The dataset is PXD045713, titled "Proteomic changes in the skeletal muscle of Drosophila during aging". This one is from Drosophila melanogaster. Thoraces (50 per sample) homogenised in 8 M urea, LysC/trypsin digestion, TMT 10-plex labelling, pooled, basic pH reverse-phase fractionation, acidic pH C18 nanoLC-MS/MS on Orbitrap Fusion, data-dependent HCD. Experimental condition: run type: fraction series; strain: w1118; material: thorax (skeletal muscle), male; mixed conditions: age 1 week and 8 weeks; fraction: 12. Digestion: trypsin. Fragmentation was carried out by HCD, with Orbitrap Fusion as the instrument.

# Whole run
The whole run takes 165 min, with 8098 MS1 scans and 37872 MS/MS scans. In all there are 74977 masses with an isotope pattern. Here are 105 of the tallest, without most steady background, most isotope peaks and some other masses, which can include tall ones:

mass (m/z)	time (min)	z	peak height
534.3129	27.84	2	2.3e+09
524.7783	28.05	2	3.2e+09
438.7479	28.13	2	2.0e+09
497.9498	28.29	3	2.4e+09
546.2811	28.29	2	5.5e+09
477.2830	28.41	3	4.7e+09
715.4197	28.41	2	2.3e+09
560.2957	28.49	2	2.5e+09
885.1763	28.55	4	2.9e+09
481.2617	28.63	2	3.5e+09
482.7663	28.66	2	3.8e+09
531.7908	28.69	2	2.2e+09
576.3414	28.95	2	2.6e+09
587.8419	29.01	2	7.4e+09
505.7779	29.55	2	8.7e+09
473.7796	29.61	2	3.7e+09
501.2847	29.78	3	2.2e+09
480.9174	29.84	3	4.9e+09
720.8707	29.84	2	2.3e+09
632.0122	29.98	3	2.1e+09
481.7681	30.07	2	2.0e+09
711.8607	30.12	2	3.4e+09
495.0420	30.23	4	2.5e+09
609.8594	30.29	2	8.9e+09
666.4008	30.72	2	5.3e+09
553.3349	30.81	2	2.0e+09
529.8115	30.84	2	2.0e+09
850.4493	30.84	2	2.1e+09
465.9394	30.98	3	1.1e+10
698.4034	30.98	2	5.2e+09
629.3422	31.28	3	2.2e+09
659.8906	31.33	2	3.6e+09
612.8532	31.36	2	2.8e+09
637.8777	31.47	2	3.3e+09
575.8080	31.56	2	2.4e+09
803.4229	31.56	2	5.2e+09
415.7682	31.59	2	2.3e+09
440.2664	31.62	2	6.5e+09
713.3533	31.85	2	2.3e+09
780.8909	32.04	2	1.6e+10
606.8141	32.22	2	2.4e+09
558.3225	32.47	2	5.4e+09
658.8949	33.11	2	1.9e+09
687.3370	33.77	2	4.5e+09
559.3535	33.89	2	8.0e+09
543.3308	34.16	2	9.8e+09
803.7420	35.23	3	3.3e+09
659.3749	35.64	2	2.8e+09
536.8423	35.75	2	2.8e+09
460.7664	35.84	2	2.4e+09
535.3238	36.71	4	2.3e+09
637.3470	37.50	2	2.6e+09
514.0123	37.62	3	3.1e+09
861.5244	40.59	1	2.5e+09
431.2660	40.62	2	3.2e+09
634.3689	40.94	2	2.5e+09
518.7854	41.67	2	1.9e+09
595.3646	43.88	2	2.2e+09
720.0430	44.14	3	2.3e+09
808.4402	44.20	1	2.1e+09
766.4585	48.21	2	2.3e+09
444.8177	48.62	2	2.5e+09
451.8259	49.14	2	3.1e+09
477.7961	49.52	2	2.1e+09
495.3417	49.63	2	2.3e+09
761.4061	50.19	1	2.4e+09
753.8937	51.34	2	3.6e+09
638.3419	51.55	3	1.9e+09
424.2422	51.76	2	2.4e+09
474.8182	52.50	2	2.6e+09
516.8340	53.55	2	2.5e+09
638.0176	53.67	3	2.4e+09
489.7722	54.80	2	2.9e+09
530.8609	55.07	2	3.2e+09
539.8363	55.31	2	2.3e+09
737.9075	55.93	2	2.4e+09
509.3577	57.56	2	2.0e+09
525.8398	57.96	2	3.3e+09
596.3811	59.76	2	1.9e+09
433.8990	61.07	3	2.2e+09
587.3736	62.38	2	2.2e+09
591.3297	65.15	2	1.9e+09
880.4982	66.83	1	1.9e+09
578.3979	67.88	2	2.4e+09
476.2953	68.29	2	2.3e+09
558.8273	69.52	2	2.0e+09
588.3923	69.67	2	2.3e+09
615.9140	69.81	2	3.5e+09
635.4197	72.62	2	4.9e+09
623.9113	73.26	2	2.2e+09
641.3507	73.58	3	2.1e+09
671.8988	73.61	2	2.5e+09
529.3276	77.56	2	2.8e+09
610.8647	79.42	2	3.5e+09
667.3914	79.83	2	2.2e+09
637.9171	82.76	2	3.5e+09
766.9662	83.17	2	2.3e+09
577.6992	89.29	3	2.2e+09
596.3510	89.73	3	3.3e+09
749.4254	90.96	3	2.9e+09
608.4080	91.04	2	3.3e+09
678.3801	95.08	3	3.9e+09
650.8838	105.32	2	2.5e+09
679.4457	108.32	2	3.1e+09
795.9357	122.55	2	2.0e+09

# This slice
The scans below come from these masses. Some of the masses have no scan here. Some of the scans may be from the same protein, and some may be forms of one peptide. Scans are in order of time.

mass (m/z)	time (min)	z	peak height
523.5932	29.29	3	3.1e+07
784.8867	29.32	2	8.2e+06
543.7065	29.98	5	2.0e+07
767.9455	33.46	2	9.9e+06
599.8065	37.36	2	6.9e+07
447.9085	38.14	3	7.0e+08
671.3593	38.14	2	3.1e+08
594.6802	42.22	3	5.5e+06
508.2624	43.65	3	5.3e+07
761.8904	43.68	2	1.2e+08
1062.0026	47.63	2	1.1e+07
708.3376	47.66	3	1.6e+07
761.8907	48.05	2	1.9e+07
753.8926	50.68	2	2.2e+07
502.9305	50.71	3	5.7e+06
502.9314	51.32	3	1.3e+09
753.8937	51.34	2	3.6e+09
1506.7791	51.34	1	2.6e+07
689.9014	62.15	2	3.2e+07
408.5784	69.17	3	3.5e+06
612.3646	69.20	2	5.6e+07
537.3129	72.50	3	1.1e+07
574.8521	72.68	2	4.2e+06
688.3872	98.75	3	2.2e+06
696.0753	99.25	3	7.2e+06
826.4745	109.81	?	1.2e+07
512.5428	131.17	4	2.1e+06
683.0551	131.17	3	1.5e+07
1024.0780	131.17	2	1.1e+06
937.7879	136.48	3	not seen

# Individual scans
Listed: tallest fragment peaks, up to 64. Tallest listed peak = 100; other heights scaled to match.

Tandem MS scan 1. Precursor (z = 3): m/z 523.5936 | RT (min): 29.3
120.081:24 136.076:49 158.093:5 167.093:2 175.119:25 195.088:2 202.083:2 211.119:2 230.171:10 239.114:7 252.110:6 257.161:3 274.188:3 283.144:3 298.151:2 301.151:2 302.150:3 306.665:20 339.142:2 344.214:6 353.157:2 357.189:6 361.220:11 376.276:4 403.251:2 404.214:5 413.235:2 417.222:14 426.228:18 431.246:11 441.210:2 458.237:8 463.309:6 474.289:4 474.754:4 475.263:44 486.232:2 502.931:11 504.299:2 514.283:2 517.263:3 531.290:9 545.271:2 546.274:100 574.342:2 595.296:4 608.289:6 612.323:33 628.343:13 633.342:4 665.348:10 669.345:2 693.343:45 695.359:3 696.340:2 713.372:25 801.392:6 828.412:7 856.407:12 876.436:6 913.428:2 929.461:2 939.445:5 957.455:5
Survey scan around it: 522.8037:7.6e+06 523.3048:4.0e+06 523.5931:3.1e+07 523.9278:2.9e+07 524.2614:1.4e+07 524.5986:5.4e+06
Sequence: (tmt)-NSDFYTHNSVR (99%)
Ion assignments: 175.119 [y1+] | 274.188 [y2+] | 361.220 [y3+] | 475.263 [y4+] | 612.323 [y5+] | 306.665 [y5++] | 713.372 [y6+] | 357.189 [y6++] | 876.436 [y7+] | 344.214 [b1+] | 431.246 [b2+] | 546.274 [b3+] | 693.343 [b4+] | 856.407 [b5+] | 957.455 [b6+] | 158.093 [y1-NH3+] | 257.161 [y2-NH3+] | 458.237 [y4-NH3+] | 595.296 [y5-NH3+] | 298.151 [y5-NH3++] | 695.359 [y6-H2O+] | 696.340 [y6-NH3+] | 413.235 [b2-H2O+] | 939.445 [b6-H2O+] | 403.251 [a2+] | 665.348 [a4+] | 828.412 [a5+] | 929.461 [a6+] | 202.083 [NS internal] | 211.119 [TH-CO internal] | 239.114 [TH internal] | 252.110 [HN internal] | 301.151 [NSV internal] | 339.142 [HNS internal] | 353.157 [THN internal] | 120.081 [Imm-F] | 136.076 [Imm-Y] | 230.171 [whole tag]

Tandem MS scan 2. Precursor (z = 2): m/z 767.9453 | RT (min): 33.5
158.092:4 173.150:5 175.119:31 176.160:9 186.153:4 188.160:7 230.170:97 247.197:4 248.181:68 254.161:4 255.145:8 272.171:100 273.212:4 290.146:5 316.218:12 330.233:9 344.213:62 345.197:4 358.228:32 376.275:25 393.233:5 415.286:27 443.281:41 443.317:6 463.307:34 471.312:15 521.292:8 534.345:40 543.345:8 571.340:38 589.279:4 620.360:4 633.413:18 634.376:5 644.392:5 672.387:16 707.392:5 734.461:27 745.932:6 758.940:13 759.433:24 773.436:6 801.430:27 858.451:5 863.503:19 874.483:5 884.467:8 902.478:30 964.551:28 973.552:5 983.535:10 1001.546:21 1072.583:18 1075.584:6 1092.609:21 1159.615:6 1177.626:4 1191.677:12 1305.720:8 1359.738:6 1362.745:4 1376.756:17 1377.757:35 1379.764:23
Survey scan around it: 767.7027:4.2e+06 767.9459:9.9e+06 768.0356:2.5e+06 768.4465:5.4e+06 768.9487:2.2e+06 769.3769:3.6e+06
Sequence: (tmt)-NVQTETVASK(tmt) (99%)
Ion assignments: 376.275 [y1+] | 463.307 [y2+] | 534.345 [y3+] | 633.413 [y4+] | 734.461 [y5+] | 863.503 [y6+] | 964.551 [y7+] | 1092.609 [y8+] | 1191.677 [y9+] | 344.213 [b1+] | 443.281 [b2+] | 571.340 [b3+] | 672.387 [b4+] | 801.430 [b5+] | 902.478 [b6+] | 1001.546 [b7+] | 1072.583 [b8+] | 1159.615 [b9+] | 1075.584 [y8-NH3+] | 884.467 [b6-H2O+] | 983.535 [b7-H2O+] | 316.218 [a1+] | 415.286 [a2+] | 543.345 [a3+] | 644.392 [a4+] | 773.436 [a5+] | 874.483 [a6+] | 973.552 [a7+] | 758.940 [precursor-H2O++] | 759.433 [precursor-NH3++] | 230.170 [whole tag]

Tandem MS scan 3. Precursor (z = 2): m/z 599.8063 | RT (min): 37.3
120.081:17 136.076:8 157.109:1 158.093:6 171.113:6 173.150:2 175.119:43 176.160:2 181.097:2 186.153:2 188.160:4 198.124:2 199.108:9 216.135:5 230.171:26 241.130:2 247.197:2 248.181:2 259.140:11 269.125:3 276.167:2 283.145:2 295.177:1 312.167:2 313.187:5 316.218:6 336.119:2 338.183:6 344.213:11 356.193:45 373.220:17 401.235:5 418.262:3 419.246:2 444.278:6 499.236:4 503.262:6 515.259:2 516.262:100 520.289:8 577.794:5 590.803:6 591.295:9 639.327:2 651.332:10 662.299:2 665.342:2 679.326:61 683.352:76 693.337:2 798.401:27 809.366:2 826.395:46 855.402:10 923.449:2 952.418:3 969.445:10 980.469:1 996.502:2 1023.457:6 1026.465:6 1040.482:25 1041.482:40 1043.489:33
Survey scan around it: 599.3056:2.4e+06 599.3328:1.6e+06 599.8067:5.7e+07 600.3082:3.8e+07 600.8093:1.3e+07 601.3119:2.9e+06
Sequence: (tmt)-NGDYFPTR (99%)
Ion assignments: 175.119 [y1+] | 276.167 [y2+] | 373.220 [y3+] | 520.289 [y4+] | 683.352 [y5+] | 855.402 [y7+] | 344.213 [b1+] | 401.235 [b2+] | 516.262 [b3+] | 679.326 [b4+] | 826.395 [b5+] | 923.449 [b6+] | 157.109 [y1-H2O+] | 158.093 [y1-NH3+] | 259.140 [y2-NH3+] | 356.193 [y3-NH3+] | 503.262 [y4-NH3+] | 665.342 [y5-H2O+] | 499.236 [b3-NH3+] | 662.299 [b4-NH3+] | 809.366 [b5-NH3+] | 316.218 [a1+] | 651.332 [a4+] | 798.401 [a5+] | 590.803 [precursor-H2O++] | 591.295 [precursor-NH3++] | 171.113 [PT-CO internal] | 181.097 [PT-H2O internal] | 199.108 [PT internal] | 336.119 [GDY internal] | 120.081 [Imm-F] | 136.076 [Imm-Y] | 230.171 [whole tag]

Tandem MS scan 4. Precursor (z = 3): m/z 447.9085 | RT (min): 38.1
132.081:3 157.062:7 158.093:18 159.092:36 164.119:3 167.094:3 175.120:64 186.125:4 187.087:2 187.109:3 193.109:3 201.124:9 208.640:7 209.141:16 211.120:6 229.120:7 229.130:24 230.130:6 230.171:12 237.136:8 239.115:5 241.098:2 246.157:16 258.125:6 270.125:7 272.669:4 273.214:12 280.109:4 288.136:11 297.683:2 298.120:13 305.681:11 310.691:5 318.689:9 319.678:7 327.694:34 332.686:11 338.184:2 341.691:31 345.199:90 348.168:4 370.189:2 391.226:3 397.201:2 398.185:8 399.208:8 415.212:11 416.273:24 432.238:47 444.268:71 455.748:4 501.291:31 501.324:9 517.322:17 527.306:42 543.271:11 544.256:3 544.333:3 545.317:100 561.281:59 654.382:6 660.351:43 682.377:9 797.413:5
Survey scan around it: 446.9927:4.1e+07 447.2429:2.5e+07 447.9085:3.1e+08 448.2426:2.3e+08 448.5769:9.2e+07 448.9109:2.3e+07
Sequence: (tmt)-DVTHVEWAR (99%)
Ion assignments: 175.120 [y1+] | 246.157 [y2+] | 432.238 [y3+] | 561.281 [y4+] | 660.351 [y5+] | 797.413 [y6+] | 399.208 [y6++] | 345.199 [b1+] | 444.268 [b2+] | 545.317 [b3+] | 682.377 [b4+] | 341.691 [b4++] | 391.226 [b5++] | 455.748 [b6++] | 158.093 [y1-NH3+] | 229.130 [y2-NH3+] | 415.212 [y3-NH3+] | 543.271 [y4-H2O+] | 544.256 [y4-NH3+] | 527.306 [b3-H2O+] | 332.686 [b4-H2O++] | 416.273 [a2+] | 517.322 [a3+] | 654.382 [a4+] | 201.124 [VT internal] | 209.141 [HV-CO internal] | 211.120 [TH-CO internal] | 229.120 [VE internal] | 230.130 [WA-CO internal] | 237.136 [HV internal] | 239.115 [TH internal] | 258.125 [WA internal] | 338.184 [VTH internal] | 159.092 [Imm-W] | 230.171 [whole tag]

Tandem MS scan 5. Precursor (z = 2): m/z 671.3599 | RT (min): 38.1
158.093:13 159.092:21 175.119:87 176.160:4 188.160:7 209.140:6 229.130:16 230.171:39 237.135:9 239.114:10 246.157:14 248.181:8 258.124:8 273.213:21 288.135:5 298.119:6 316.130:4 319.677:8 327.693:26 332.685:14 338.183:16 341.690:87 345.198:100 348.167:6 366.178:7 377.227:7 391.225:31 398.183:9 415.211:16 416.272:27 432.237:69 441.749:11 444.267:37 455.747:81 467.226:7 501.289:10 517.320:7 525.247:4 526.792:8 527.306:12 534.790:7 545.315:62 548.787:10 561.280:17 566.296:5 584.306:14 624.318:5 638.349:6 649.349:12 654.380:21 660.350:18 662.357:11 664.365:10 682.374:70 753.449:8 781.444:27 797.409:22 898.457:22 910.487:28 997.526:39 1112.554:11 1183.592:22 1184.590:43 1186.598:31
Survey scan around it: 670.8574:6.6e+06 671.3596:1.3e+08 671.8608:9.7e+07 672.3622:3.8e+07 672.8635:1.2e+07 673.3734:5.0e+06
The same neutral mass as scan 4, at another charge and at about the same time. Shared peaks include that scan's b5++, b6++, y1+, y2+, y3+, y4+, y5+ and y6+.
Sequence: (tmt)-DVTHVEWAR (99%)
Ion assignments: 175.119 [y1+] | 246.157 [y2+] | 432.237 [y3+] | 561.280 [y4+] | 660.350 [y5+] | 797.409 [y6+] | 898.457 [y7+] | 997.526 [y8+] | 345.198 [b1+] | 444.267 [b2+] | 545.315 [b3+] | 682.374 [b4+] | 341.690 [b4++] | 781.444 [b5+] | 391.225 [b5++] | 910.487 [b6+] | 455.747 [b6++] | 548.787 [b7++] | 584.306 [b8++] | 158.093 [y1-NH3+] | 229.130 [y2-NH3+] | 415.211 [y3-NH3+] | 527.306 [b3-H2O+] | 664.365 [b4-H2O+] | 332.685 [b4-H2O++] | 416.272 [a2+] | 517.320 [a3+] | 654.380 [a4+] | 753.449 [a5+] | 662.357 [precursor-H2O++] | 209.140 [HV-CO internal] | 237.135 [HV internal] | 239.114 [TH internal] | 258.124 [WA internal] | 288.135 [EW-CO internal] | 298.119 [EW-H2O internal] | 316.130 [EW internal] | 338.183 [VTH internal] | 348.167 [HVE-H2O internal] | 366.178 [HVE internal] | 467.226 [THVE internal] | 159.092 [Imm-W] | 230.171 [whole tag]

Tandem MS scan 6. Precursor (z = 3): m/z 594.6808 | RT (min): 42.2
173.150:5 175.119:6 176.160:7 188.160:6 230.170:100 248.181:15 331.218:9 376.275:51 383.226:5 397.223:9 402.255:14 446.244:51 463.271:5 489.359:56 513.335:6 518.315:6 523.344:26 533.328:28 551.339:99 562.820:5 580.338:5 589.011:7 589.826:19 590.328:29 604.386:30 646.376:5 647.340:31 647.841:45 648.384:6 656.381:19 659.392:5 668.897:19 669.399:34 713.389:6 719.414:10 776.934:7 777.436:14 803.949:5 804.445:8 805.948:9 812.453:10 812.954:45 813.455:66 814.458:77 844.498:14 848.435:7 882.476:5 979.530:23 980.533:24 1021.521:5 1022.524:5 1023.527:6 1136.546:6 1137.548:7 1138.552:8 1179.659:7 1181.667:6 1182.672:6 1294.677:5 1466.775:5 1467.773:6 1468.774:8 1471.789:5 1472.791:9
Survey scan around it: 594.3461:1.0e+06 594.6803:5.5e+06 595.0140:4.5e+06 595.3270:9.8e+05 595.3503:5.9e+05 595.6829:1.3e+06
Sequence: (tmt)-TDK(tmt)PYDDIK(tmt) (99%)
Ion assignments: 376.275 [y1+] | 489.359 [y2+] | 604.386 [y3+] | 719.414 [y4+] | 882.476 [y5+] | 979.530 [y6+] | 668.897 [y7++] | 331.218 [b1+] | 446.244 [b2+] | 402.255 [b3++] | 589.826 [b6++] | 647.340 [b7++] | 230.170 [whole tag] | 647.841 [b7++ iso1] | 980.533 [y6+ iso1]

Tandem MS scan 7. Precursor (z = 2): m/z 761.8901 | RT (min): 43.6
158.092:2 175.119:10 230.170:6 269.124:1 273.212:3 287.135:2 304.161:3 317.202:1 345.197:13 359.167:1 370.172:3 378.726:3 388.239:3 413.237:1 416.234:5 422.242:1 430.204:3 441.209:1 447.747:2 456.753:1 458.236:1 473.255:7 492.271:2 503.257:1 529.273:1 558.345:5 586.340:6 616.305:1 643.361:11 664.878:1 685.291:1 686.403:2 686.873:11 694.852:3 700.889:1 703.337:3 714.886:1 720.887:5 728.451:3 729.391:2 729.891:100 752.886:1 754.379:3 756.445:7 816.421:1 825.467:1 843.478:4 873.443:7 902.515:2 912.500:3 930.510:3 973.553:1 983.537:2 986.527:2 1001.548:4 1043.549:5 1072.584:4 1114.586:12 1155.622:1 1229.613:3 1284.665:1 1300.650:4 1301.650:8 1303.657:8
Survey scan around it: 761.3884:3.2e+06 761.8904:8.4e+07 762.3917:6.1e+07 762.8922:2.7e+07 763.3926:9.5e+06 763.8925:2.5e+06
Sequence: (tmt)-DAGLGLSSAAM(ox)ER (99%)
Ion assignments: 175.119 [y1+] | 304.161 [y2+] | 345.197 [b1+] | 416.234 [b2+] | 473.255 [b3+] | 586.340 [b4+] | 643.361 [b5+] | 756.445 [b6+] | 843.478 [b7+] | 930.510 [b8+] | 1001.548 [b9+] | 1072.584 [b10+] | 158.092 [y1-NH3+] | 287.135 [y2-NH3+] | 458.236 [y4-CH4SO+] | 529.273 [y5-CH4SO+] | 616.305 [y6-CH4SO+] | 703.337 [y7-CH4SO+] | 816.421 [y8-CH4SO+] | 873.443 [y9-CH4SO+] | 986.527 [y10-CH4SO+] | 1043.549 [y11-CH4SO+] | 1114.586 [y12-CH4SO+] | 825.467 [b7-H2O+] | 912.500 [b8-H2O+] | 983.537 [b9-H2O+] | 1155.622 [b11-CH4SO+] | 1284.665 [b12-CH4SO+] | 317.202 [a1+] | 388.239 [a2+] | 558.345 [a4+] | 728.451 [a6+] | 902.515 [a8+] | 973.553 [a9+] | 729.891 [precursor-CH4SO++] | 752.886 [precursor-H2O++] | 230.170 [whole tag]

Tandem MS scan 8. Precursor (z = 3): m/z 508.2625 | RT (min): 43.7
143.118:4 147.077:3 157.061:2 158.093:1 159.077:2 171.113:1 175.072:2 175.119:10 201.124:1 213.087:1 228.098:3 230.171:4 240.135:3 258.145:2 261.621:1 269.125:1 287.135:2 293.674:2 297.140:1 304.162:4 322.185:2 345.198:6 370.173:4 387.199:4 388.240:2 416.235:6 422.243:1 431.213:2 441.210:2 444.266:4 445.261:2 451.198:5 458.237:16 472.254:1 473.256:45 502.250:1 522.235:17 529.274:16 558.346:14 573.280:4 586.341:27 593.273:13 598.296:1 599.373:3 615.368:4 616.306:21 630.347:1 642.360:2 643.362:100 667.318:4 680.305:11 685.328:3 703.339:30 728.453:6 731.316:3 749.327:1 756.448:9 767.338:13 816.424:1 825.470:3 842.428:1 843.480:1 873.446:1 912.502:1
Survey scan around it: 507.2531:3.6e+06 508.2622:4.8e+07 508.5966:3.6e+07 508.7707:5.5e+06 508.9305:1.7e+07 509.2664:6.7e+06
Same neutral mass as scan 7, at another charge and at about the same time. Recurring here: that scan's b2+, b3+, b4+, b5+, b6+, b7+, y1+ and y2+.
Sequence: (tmt)-DAGLGLSSAAM(ox)ER (99%)
Ion assignments: 175.119 [y1+] | 304.162 [y2+] | 451.198 [y3+] | 522.235 [y4+] | 261.621 [y4++] | 593.273 [y5+] | 297.140 [y5++] | 680.305 [y6+] | 767.338 [y7+] | 345.198 [b1+] | 416.235 [b2+] | 473.256 [b3+] | 586.341 [b4+] | 643.362 [b5+] | 756.448 [b6+] | 843.480 [b7+] | 158.093 [y1-NH3+] | 287.135 [y2-NH3+] | 387.199 [y3-CH4SO+] | 458.237 [y4-CH4SO+] | 529.274 [y5-CH4SO+] | 616.306 [y6-CH4SO+] | 703.339 [y7-CH4SO+] | 749.327 [y7-H2O+] | 816.424 [y8-CH4SO+] | 873.446 [y9-CH4SO+] | 825.470 [b7-H2O+] | 912.502 [b8-H2O+] | 388.240 [a2+] | 445.261 [a3+] | 558.346 [a4+] | 615.368 [a5+] | 728.453 [a6+] | 143.118 [GL-CO internal] | 147.077 [SS-CO internal] | 157.061 [SS-H2O internal] | 159.077 [SA internal] | 171.113 [GL internal] | 175.072 [SS internal] | 201.124 [LS internal] | 240.135 [GLS-H2O internal] | 258.145 [GLS internal] | 230.171 [whole tag]

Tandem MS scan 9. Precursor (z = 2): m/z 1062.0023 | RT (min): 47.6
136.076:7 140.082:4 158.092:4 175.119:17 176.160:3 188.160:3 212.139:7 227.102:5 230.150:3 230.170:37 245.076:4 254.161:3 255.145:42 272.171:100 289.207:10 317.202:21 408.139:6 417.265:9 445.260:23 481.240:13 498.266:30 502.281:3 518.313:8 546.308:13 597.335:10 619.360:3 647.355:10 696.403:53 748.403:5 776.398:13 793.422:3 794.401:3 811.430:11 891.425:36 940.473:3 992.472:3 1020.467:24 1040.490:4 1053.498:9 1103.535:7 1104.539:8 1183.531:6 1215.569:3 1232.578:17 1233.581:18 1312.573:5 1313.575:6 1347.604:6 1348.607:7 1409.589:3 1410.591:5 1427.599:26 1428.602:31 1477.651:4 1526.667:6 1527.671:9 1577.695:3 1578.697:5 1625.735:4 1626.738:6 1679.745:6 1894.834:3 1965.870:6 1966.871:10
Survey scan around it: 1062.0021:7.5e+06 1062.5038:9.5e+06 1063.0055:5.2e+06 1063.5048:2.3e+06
Sequence: (tmt)-SQTTEDEYEDVVPEPR (99%)
Ion assignments: 175.119 [y1+] | 272.171 [y2+] | 498.266 [y4+] | 597.335 [y5+] | 696.403 [y6+] | 811.430 [y7+] | 940.473 [y8+] | 1103.535 [y9+] | 1232.578 [y10+] | 1347.604 [y11+] | 1577.695 [y13+] | 317.202 [b1+] | 445.260 [b2+] | 546.308 [b3+] | 647.355 [b4+] | 776.398 [b5+] | 891.425 [b6+] | 1020.467 [b7+] | 1183.531 [b8+] | 1312.573 [b9+] | 1427.599 [b10+] | 1526.667 [b11+] | 1625.735 [b12+] | 158.092 [y1-NH3+] | 254.161 [y2-H2O+] | 255.145 [y2-NH3+] | 481.240 [y4-NH3+] | 793.422 [y7-H2O+] | 794.401 [y7-NH3+] | 1409.589 [b10-H2O+] | 289.207 [a1+] | 417.265 [a2+] | 518.313 [a3+] | 619.360 [a4+] | 748.403 [a5+] | 992.472 [a7+] | 1053.498 [precursor-NH3++] | 227.102 [PE internal] | 245.076 [ED internal] | 408.139 [DEY internal] | 136.076 [Imm-Y] | 230.170 [whole tag] | 1104.539 [y9+ iso1] | 1233.581 [y10+ iso1] | 1313.575 [b9+ iso1] | 1348.607 [y11+ iso1] | 1410.591 [b10-H2O+ iso1] | 1428.602 [b10+ iso1] | 1527.671 [b11+ iso1] | 1578.697 [y13+ iso1] | 1626.738 [b12+ iso1]

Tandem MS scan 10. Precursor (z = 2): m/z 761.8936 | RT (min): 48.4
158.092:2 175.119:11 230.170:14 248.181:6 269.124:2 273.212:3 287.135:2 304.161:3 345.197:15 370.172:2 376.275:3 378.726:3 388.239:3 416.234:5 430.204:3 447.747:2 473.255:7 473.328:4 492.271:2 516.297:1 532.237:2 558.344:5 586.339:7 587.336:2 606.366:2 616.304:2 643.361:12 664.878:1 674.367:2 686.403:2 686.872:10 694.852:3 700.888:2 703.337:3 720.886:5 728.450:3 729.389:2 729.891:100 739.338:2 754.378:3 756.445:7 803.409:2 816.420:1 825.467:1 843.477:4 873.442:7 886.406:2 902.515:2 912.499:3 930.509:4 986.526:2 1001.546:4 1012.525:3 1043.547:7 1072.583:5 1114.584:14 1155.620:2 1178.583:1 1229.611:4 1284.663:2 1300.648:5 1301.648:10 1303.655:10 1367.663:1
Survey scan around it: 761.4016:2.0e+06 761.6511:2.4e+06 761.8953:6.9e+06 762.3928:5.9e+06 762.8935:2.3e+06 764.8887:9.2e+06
Same neutral mass as scan 8, at another charge, but 5 min later. The peaks in common include that scan's b2+, b3+, b4+, b5+, b6+, b7+, y1+ and y2+.
Sequence: (tmt)-DAGLGLSSAAM(ox)ER (99%)
Ion assignments: 175.119 [y1+] | 304.161 [y2+] | 1178.583 [y12+] | 345.197 [b1+] | 416.234 [b2+] | 473.255 [b3+] | 586.339 [b4+] | 643.361 [b5+] | 756.445 [b6+] | 843.477 [b7+] | 930.509 [b8+] | 1001.546 [b9+] | 1072.583 [b10+] | 158.092 [y1-NH3+] | 287.135 [y2-NH3+] | 616.304 [y6-CH4SO+] | 703.337 [y7-CH4SO+] | 816.420 [y8-CH4SO+] | 873.442 [y9-CH4SO+] | 986.526 [y10-CH4SO+] | 1043.547 [y11-CH4SO+] | 1114.584 [y12-CH4SO+] | 825.467 [b7-H2O+] | 912.499 [b8-H2O+] | 1155.620 [b11-CH4SO+] | 1284.663 [b12-CH4SO+] | 388.239 [a2+] | 558.344 [a4+] | 728.450 [a6+] | 902.515 [a8+] | 729.891 [precursor-CH4SO++] | 230.170 [whole tag]

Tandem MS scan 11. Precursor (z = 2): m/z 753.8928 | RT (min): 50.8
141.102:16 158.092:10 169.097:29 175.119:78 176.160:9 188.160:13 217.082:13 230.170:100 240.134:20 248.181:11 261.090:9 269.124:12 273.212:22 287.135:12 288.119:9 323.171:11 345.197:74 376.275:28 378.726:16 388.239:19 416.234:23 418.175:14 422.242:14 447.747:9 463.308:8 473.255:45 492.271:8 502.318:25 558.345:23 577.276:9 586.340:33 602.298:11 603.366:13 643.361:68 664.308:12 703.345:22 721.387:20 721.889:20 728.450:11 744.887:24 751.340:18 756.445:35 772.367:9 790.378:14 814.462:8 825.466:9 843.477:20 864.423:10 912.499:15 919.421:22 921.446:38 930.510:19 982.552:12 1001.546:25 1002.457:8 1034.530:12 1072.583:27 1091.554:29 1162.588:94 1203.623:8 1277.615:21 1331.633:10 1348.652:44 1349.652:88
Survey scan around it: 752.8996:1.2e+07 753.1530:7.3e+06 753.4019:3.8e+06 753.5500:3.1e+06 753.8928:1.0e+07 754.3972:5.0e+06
Relative to scan 7, the neutral mass is about 15.99 Da lighter. Shared peaks include that scan's b4+, b5+, b6+, b7+, b8+, b9+, b10+ and y1+.
Sequence: (tmt)-DAGLGLSSAAMER (99%)
Ion assignments: 175.119 [y1+] | 577.276 [y5+] | 664.308 [y6+] | 751.340 [y7+] | 864.423 [y8+] | 921.446 [y9+] | 1034.530 [y10+] | 1091.554 [y11+] | 1162.588 [y12+] | 345.197 [b1+] | 416.234 [b2+] | 473.255 [b3+] | 586.340 [b4+] | 643.361 [b5+] | 756.445 [b6+] | 843.477 [b7+] | 930.510 [b8+] | 1001.546 [b9+] | 1072.583 [b10+] | 1203.623 [b11+] | 158.092 [y1-NH3+] | 287.135 [y2-NH3+] | 418.175 [y3-NH3+] | 825.466 [b7-H2O+] | 912.499 [b8-H2O+] | 388.239 [a2+] | 558.345 [a4+] | 728.450 [a6+] | 744.887 [precursor-H2O++] | 261.090 [ME internal] | 230.170 [whole tag]

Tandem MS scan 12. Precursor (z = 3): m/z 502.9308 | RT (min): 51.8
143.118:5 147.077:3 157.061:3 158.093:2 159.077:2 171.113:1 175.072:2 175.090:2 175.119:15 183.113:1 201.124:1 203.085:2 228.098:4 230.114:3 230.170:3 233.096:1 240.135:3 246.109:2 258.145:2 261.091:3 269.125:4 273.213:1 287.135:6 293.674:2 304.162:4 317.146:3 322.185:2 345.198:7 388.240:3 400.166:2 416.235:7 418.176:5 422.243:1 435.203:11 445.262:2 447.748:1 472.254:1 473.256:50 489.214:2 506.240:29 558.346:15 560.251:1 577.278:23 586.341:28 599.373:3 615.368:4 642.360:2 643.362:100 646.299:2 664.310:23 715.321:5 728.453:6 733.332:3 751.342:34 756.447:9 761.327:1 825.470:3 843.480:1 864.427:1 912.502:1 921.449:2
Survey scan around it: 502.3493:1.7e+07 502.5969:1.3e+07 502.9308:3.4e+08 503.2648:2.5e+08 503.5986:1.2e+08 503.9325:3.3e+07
Same neutral mass as scan 11, at another charge. Recurring here: that scan's b6+, b7+, y1+, y5+, y6+, y7+, y8+ and y9+.
Sequence: (tmt)-DAGLGLSSAAMER (99%)
Ion assignments: 175.119 [y1+] | 304.162 [y2+] | 435.203 [y3+] | 506.240 [y4+] | 577.278 [y5+] | 664.310 [y6+] | 751.342 [y7+] | 864.427 [y8+] | 921.449 [y9+] | 345.198 [b1+] | 416.235 [b2+] | 473.256 [b3+] | 586.341 [b4+] | 643.362 [b5+] | 756.447 [b6+] | 843.480 [b7+] | 158.093 [y1-NH3+] | 287.135 [y2-NH3+] | 418.176 [y3-NH3+] | 489.214 [y4-NH3+] | 560.251 [y5-NH3+] | 646.299 [y6-H2O+] | 733.332 [y7-H2O+] | 825.470 [b7-H2O+] | 912.502 [b8-H2O+] | 388.240 [a2+] | 445.262 [a3+] | 558.346 [a4+] | 615.368 [a5+] | 728.453 [a6+] | 143.118 [GL-CO internal] | 147.077 [SS-CO internal] | 157.061 [SS-H2O internal] | 159.077 [SA internal] | 171.113 [GL internal] | 175.072 [SS internal] | 175.090 [AM-CO internal] | 183.113 [LS-H2O internal] | 201.124 [LS internal] | 203.085 [AM internal] | 228.098 [SSA-H2O internal] | 230.114 [SAA internal] | 233.096 [ME-CO internal] | 240.135 [GLS-H2O internal] | 246.109 [SSA internal] | 258.145 [GLS internal] | 261.091 [ME internal] | 317.146 [SSAA internal] | 230.170 [whole tag]

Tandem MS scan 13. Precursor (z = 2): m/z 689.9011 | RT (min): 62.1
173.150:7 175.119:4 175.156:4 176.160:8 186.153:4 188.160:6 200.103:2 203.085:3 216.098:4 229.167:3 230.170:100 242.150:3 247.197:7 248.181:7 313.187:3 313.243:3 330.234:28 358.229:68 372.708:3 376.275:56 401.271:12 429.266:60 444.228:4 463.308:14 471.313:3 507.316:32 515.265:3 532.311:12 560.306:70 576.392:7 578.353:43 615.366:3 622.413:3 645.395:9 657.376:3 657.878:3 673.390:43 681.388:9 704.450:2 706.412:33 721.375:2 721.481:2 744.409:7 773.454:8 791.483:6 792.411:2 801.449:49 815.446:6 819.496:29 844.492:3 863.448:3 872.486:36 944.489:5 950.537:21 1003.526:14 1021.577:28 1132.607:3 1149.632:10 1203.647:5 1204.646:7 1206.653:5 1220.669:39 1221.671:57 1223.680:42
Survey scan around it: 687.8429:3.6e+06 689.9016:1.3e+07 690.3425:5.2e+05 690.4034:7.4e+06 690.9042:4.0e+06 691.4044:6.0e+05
Sequence: (tmt)-QAMLQAMK(tmt) (99%)
Ion assignments: 376.275 [y1+] | 507.316 [y2+] | 578.353 [y3+] | 706.412 [y4+] | 819.496 [y5+] | 950.537 [y6+] | 1021.577 [y7+] | 358.229 [b1+] | 429.266 [b2+] | 560.306 [b3+] | 673.390 [b4+] | 801.449 [b5+] | 872.486 [b6+] | 1003.526 [b7+] | 330.234 [a1+] | 401.271 [a2+] | 532.311 [a3+] | 645.395 [a4+] | 773.454 [a5+] | 844.492 [a6+] | 681.388 [precursor-NH3++] | 200.103 [QA internal] | 203.085 [AM internal] | 242.150 [LQ internal] | 313.187 [LQA internal] | 444.228 [AMLQ internal] | 230.170 [whole tag]

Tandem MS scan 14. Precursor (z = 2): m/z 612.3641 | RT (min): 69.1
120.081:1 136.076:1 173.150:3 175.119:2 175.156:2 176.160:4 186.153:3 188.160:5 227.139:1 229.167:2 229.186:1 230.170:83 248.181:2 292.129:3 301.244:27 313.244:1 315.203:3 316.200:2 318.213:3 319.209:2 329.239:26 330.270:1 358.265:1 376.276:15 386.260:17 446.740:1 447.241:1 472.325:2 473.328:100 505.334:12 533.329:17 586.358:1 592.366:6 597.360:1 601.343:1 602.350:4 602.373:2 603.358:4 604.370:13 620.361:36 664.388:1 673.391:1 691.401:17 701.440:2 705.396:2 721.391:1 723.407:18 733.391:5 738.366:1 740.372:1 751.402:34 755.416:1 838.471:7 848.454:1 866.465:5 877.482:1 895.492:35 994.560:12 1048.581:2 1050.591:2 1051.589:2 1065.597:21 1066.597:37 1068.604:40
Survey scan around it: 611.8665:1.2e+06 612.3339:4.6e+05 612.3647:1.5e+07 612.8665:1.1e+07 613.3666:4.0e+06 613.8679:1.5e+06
Sequence: (tmt)-VGFSMPK(tmt) (99%)
Ion assignments: 376.276 [y1+] | 473.328 [y2+] | 604.370 [y3+] | 691.401 [y4+] | 838.471 [y5+] | 895.492 [y6+] | 329.239 [b1+] | 386.260 [b2+] | 533.329 [b3+] | 620.361 [b4+] | 751.402 [b5+] | 848.454 [b6+] | 586.358 [y3-H2O+] | 673.391 [y4-H2O+] | 877.482 [y6-H2O+] | 602.350 [b4-H2O+] | 733.391 [b5-H2O+] | 301.244 [a1+] | 358.265 [a2+] | 505.334 [a3+] | 592.366 [a4+] | 723.407 [a5+] | 603.358 [precursor-H2O++] | 292.129 [GFS internal] | 120.081 [Imm-F] | 230.170 [whole tag]

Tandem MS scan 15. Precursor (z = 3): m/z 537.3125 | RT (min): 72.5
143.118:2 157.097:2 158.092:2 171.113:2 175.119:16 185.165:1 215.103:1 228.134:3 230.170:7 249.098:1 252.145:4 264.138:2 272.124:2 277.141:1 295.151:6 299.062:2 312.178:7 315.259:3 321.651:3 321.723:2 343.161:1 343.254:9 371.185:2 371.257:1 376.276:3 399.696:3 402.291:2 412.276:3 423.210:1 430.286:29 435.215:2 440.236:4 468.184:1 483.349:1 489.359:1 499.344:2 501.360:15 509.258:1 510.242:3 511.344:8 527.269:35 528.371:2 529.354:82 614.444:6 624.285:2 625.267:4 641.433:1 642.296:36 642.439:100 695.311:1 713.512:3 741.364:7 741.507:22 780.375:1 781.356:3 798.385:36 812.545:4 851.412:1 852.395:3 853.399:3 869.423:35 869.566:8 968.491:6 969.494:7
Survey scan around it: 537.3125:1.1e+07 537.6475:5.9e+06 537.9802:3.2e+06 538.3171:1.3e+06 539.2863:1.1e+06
Sequence: (tmt)-LSVLVAGVDSQHR (99%)
Ion assignments: 175.119 [y1+] | 312.178 [y2+] | 440.236 [y3+] | 527.269 [y4+] | 264.138 [y4++] | 642.296 [y5+] | 321.651 [y5++] | 741.364 [y6+] | 371.185 [y6++] | 798.385 [y7+] | 399.696 [y7++] | 869.423 [y8+] | 435.215 [y8++] | 968.491 [y9+] | 343.254 [b1+] | 430.286 [b2+] | 529.354 [b3+] | 642.439 [b4+] | 741.507 [b5+] | 812.545 [b6+] | 869.566 [b7+] | 158.092 [y1-NH3+] | 295.151 [y2-NH3+] | 423.210 [y3-NH3+] | 509.258 [y4-H2O+] | 510.242 [y4-NH3+] | 624.285 [y5-H2O+] | 625.267 [y5-NH3+] | 780.375 [y7-H2O+] | 781.356 [y7-NH3+] | 851.412 [y8-H2O+] | 852.395 [y8-NH3+] | 412.276 [b2-H2O+] | 511.344 [b3-H2O+] | 315.259 [a1+] | 402.291 [a2+] | 501.360 [a3+] | 614.444 [a4+] | 713.512 [a5+] | 143.118 [VA-CO internal] | 157.097 [GV internal] | 171.113 [VA internal] | 215.103 [VD internal] | 228.134 [VAG internal] | 272.124 [GVD internal] | 343.161 [AGVD internal] | 468.184 [DSQH internal] | 230.170 [whole tag] | 853.399 [y8-NH3+ iso1] | 969.494 [y9+ iso1]

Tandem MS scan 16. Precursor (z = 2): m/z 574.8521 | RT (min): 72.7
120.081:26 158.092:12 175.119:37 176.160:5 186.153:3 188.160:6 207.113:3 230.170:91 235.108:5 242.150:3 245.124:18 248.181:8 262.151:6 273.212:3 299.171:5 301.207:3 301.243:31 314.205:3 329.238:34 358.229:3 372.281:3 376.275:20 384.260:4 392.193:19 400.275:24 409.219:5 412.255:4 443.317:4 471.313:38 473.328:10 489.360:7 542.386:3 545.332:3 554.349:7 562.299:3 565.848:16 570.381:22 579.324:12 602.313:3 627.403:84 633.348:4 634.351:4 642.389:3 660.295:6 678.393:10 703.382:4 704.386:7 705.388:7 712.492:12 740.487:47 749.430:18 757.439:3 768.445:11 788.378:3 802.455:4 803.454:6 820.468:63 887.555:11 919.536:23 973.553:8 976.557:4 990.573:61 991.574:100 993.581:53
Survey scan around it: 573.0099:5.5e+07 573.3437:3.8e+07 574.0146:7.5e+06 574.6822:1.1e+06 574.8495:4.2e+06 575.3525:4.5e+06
Sequence: (tmt)-VAAVGIFSR (99%)
Ion assignments: 175.119 [y1+] | 262.151 [y2+] | 409.219 [y3+] | 579.324 [y5+] | 678.393 [y6+] | 749.430 [y7+] | 820.468 [y8+] | 329.238 [b1+] | 400.275 [b2+] | 471.313 [b3+] | 570.381 [b4+] | 627.403 [b5+] | 740.487 [b6+] | 887.555 [b7+] | 158.092 [y1-NH3+] | 245.124 [y2-NH3+] | 392.193 [y3-NH3+] | 562.299 [y5-NH3+] | 802.455 [y8-H2O+] | 301.243 [a1+] | 372.281 [a2+] | 443.317 [a3+] | 542.386 [a4+] | 712.492 [a6+] | 565.848 [precursor-H2O++] | 207.113 [FS-CO internal] | 235.108 [FS internal] | 242.150 [AAV internal] | 299.171 [AAVG internal] | 120.081 [Imm-F] | 230.170 [whole tag]

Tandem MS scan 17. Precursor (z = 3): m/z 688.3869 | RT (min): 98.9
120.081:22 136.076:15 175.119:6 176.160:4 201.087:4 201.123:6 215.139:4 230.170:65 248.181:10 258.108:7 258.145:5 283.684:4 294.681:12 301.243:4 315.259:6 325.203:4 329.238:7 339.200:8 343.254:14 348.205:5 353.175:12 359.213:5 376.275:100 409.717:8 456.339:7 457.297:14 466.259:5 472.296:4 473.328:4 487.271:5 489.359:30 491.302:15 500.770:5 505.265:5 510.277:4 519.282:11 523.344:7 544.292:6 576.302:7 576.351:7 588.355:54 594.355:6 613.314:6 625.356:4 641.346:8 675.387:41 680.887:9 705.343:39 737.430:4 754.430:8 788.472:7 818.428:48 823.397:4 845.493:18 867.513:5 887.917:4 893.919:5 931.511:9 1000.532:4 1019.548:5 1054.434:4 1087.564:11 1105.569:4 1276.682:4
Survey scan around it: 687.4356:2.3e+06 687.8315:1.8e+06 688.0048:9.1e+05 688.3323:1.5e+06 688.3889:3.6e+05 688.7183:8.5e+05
Sequence: (tmt)-QM(ox)AEILSSLGISPDK(tmt) (99%)
Ion assignments: 376.275 [y1+] | 491.302 [y2+] | 588.355 [y3+] | 294.681 [y3++] | 675.387 [y4+] | 788.472 [y5+] | 845.493 [y6+] | 505.265 [b2+] | 576.302 [b3+] | 705.343 [b4+] | 818.428 [b5+] | 931.511 [b6+] | 1105.569 [b8+] | 641.346 [b4-CH4SO+] | 754.430 [b5-CH4SO+] | 867.513 [b6-CH4SO+] | 1000.532 [b7-H2O+] | 1087.564 [b8-H2O+] | 201.087 [AE internal] | 201.123 [LS internal] | 258.145 [SLG internal] | 230.170 [whole tag]

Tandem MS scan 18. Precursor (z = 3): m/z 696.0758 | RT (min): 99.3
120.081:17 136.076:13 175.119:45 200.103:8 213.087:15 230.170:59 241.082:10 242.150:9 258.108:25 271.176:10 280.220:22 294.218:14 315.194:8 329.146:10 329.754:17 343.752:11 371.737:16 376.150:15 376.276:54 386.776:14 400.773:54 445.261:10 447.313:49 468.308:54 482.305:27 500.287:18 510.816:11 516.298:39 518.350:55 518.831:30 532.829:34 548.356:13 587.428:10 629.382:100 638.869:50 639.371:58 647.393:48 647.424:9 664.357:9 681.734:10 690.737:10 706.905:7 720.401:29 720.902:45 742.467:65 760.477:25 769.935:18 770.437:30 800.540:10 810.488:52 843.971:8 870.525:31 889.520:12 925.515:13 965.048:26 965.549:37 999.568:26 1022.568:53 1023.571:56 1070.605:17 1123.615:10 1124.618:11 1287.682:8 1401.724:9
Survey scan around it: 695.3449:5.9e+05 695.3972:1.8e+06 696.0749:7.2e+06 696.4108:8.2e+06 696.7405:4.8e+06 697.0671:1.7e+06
Sequence: (tmt)-K(tmt)VNYTPDYVFLLR (99%)
Ion assignments: 175.119 [y1+] | 548.356 [y4+] | 647.424 [y5+] | 810.488 [y6+] | 925.515 [y7+] | 1022.568 [y8+] | 1123.615 [y9+] | 587.428 [b1+] | 294.218 [b1++] | 343.752 [b2++] | 800.540 [b3+] | 400.773 [b3++] | 482.305 [b4++] | 532.829 [b5++] | 638.869 [b7++] | 720.401 [b8++] | 769.935 [b9++] | 271.176 [y2-NH3+] | 376.150 [PDY internal] | 120.081 [Imm-F] | 136.076 [Imm-Y] | 230.170 [whole tag] | 639.371 [b7++ iso1] | 720.902 [b8++ iso1] | 770.437 [b9++ iso1] | 1023.571 [y8+ iso1] | 1124.618 [y9+ iso1]

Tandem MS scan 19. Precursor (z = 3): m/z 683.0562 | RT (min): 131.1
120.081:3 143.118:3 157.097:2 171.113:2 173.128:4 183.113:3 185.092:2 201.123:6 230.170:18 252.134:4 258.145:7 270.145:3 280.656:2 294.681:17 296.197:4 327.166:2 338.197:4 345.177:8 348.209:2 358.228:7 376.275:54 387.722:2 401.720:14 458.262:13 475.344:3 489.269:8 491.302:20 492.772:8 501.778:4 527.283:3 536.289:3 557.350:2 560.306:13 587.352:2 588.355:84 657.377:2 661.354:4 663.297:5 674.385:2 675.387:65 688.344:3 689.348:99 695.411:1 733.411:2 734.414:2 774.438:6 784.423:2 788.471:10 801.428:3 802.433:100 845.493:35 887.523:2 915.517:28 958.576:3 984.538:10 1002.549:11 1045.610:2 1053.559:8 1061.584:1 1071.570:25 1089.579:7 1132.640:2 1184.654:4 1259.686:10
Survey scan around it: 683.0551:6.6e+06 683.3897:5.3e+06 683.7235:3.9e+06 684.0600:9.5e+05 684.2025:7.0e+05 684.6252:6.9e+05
Relative to scan 17, the neutral mass is about 15.99 Da lighter. The peaks in common include that scan's y1+, y2+, y3+, y3++, y4+, y5+ and y6+. Moved by the same mass: that scan's b2+ to 489.269, b3+ to 560.306, b4+ to 689.348, b5+ to 802.433, b6+ to 915.517.
Sequence: (tmt)-QMAEILSSLGISPDK(tmt) (99%)
Ion assignments: 376.275 [y1+] | 491.302 [y2+] | 588.355 [y3+] | 294.681 [y3++] | 675.387 [y4+] | 338.197 [y4++] | 788.471 [y5+] | 845.493 [y6+] | 958.576 [y7+] | 1045.610 [y8+] | 1132.640 [y9+] | 358.228 [b1+] | 489.269 [b2+] | 560.306 [b3+] | 689.348 [b4+] | 802.433 [b5+] | 915.517 [b6+] | 1002.549 [b7+] | 1089.579 [b8+] | 1259.686 [b10+] | 657.377 [y4-H2O+] | 784.423 [b5-H2O+] | 984.538 [b7-H2O+] | 1071.570 [b8-H2O+] | 1184.654 [b9-H2O+] | 661.354 [a4+] | 774.438 [a5+] | 887.523 [a6+] | 1061.584 [a8+] | 143.118 [LG-CO internal] | 157.097 [SP-CO internal] | 171.113 [LG internal] | 173.128 [LS-CO internal] | 183.113 [LS-H2O internal] | 185.092 [SP internal] | 201.123 [LS internal] | 258.145 [SLG internal] | 345.177 [SSLG internal] | 230.170 [whole tag]

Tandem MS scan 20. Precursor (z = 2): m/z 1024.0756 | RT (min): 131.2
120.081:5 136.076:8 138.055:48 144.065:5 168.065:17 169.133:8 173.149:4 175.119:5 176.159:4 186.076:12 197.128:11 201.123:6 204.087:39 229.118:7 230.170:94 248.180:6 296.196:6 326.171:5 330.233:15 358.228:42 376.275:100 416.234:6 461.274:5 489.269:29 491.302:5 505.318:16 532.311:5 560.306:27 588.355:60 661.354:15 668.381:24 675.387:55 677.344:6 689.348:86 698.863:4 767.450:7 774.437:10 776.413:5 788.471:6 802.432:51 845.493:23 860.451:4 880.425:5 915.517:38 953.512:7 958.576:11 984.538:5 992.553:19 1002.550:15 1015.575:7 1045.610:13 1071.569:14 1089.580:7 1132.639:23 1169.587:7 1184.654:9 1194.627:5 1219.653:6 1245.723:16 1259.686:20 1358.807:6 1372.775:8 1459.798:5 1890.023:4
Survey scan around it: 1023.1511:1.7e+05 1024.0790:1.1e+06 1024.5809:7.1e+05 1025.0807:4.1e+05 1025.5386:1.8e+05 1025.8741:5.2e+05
Same neutral mass as scan 19, in a different charge state and at about the same time. Recurring here: scan 19's y2+, y3+, y4+, y5+, y6+, y7+, y8+ and y9+.
Sequence: (tmt)-QMAEILSSLGISPDK(tmt) (99%)
Ion assignments: 376.275 [y1+] | 491.302 [y2+] | 588.355 [y3+] | 675.387 [y4+] | 788.471 [y5+] | 845.493 [y6+] | 958.576 [y7+] | 1045.610 [y8+] | 1132.639 [y9+] | 1245.723 [y10+] | 1358.807 [y11+] | 358.228 [b1+] | 489.269 [b2+] | 560.306 [b3+] | 689.348 [b4+] | 802.432 [b5+] | 915.517 [b6+] | 1002.550 [b7+] | 1089.580 [b8+] | 1259.686 [b10+] | 1372.775 [b11+] | 1459.798 [b12+] | 984.538 [b7-H2O+] | 1071.569 [b8-H2O+] | 1184.654 [b9-H2O+] | 330.233 [a1+] | 461.274 [a2+] | 532.311 [a3+] | 661.354 [a4+] | 774.437 [a5+] | 201.123 [LS internal] | 230.170 [whole tag]

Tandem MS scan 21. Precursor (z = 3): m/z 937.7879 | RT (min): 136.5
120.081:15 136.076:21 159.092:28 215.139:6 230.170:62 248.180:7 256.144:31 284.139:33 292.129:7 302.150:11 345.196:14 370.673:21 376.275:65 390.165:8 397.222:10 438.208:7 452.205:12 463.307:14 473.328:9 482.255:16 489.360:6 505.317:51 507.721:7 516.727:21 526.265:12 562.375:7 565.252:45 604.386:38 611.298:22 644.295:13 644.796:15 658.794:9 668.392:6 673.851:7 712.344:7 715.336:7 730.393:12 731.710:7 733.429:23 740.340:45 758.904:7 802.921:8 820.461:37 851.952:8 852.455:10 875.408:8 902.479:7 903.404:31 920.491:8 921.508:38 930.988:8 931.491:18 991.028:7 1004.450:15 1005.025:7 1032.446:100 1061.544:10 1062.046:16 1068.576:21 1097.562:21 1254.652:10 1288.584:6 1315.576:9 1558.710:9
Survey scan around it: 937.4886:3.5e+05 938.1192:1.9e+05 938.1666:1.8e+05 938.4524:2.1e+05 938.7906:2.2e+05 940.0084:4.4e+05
Sequence: (tmt)-DHEEYEPWIEWFTSEVEK(tmt) (99%)
Ion assignments: 376.275 [y1+] | 505.317 [y2+] | 604.386 [y3+] | 733.429 [y4+] | 820.461 [y5+] | 921.508 [y6+] | 1068.576 [y7+] | 1254.652 [y8+] | 345.196 [b1+] | 482.255 [b2+] | 611.298 [b3+] | 740.340 [b4+] | 370.673 [b4++] | 903.404 [b5+] | 452.205 [b5++] | 1032.446 [b6+] | 516.727 [b6++] | 565.252 [b7++] | 1315.576 [b8+] | 507.721 [b6-H2O++] | 712.344 [a4+] | 875.408 [a5+] | 1004.450 [a6+] | 256.144 [PW-CO internal] | 284.139 [PW internal] | 390.165 [YEP internal] | 397.222 [PWI internal] | 526.265 [EPWI internal] | 120.081 [Imm-F] | 136.076 [Imm-Y] | 159.092 [Imm-W] | 230.170 [whole tag]

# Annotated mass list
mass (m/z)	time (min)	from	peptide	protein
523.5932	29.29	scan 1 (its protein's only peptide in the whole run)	(tmt)-NSDFYTHNSVR	Pp2B-14D (or a close relative) (rests on one peptide)
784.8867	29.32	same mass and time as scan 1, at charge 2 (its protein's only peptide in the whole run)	(tmt)-NSDFYTHNSVR	Pp2B-14D (or a close relative) (rests on one peptide)
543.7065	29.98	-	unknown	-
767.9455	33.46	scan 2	(tmt)-NVQTETVASK(tmt)	c11.1
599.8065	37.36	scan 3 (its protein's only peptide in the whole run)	(tmt)-NGDYFPTR	Rpn10 (rests on one peptide)
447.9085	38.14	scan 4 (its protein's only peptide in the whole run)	(tmt)-DVTHVEWAR	capt (rests on one peptide)
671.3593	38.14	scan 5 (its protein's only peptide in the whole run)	(tmt)-DVTHVEWAR	capt (rests on one peptide)
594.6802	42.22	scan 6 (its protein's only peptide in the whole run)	(tmt)-TDK(tmt)PYDDIK(tmt)	peptidylprolyl isomerase (Q960Q8) (rests on one peptide)
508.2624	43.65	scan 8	(tmt)-DAGLGLSSAAM(ox)ER	a variant or close relative of up
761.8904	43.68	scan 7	(tmt)-DAGLGLSSAAM(ox)ER	a variant or close relative of up
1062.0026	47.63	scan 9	(tmt)-SQTTEDEYEDVVPEPR	Uncharacterized protein, isoform C (E1JGL8)
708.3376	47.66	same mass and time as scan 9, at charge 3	(tmt)-SQTTEDEYEDVVPEPR	Uncharacterized protein, isoform C (E1JGL8)
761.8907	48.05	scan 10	(tmt)-DAGLGLSSAAM(ox)ER	a variant or close relative of up
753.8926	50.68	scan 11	(tmt)-DAGLGLSSAAMER	a variant or close relative of up
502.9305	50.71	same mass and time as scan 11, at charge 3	(tmt)-DAGLGLSSAAMER	a variant or close relative of up
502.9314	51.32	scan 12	(tmt)-DAGLGLSSAAMER	a variant or close relative of up
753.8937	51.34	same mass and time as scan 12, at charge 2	(tmt)-DAGLGLSSAAMER	a variant or close relative of up
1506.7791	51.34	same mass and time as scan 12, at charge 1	(tmt)-DAGLGLSSAAMER	a variant or close relative of up
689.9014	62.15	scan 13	(tmt)-QAMLQAMK(tmt)	up
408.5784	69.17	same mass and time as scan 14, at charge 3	(tmt)-VGFSMPK(tmt)	Uncharacterized protein, isoform C (E1JGL8)
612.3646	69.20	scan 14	(tmt)-VGFSMPK(tmt)	Uncharacterized protein, isoform C (E1JGL8)
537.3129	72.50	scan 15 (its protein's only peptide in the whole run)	(tmt)-LSVLVAGVDSQHR	alpha-glucosidase (B5RJ23) (rests on one peptide)
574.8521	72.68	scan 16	(tmt)-VAAVGIFSR	c11.1
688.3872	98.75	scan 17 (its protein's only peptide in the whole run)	(tmt)-QM(ox)AEILSSLGISPDK(tmt)	Pkc98E (rests on one peptide)
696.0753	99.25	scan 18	(tmt)-K(tmt)VNYTPDYVFLLR	Chc
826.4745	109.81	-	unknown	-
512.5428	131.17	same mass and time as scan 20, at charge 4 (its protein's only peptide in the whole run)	(tmt)-QMAEILSSLGISPDK(tmt)	Pkc98E (rests on one peptide)
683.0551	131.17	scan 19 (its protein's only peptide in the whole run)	(tmt)-QMAEILSSLGISPDK(tmt)	Pkc98E (rests on one peptide)
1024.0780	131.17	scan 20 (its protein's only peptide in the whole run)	(tmt)-QMAEILSSLGISPDK(tmt)	Pkc98E (rests on one peptide)
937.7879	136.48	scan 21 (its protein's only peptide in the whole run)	(tmt)-DHEEYEPWIEWFTSEVEK(tmt)	CG5033 (rests on one peptide)

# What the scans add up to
- Scans 2 and 16: 2 peptides of C11.1, isoform A (c11.1, Q9W350). These scans cover residues 1436-1444 and 1706-1715 of its 1742 residues.
- Scans 7, 8, 10, 11, 12 and 13: 2 peptides of Troponin T, skeletal muscle (up, P19351) or of its close relatives.
- Scans 9 and 14: 2 peptides of Uncharacterized protein, isoform C (Dmel\CG30122, E1JGL8). These scans cover residues 376-382 and 659-674 of its 1272 residues.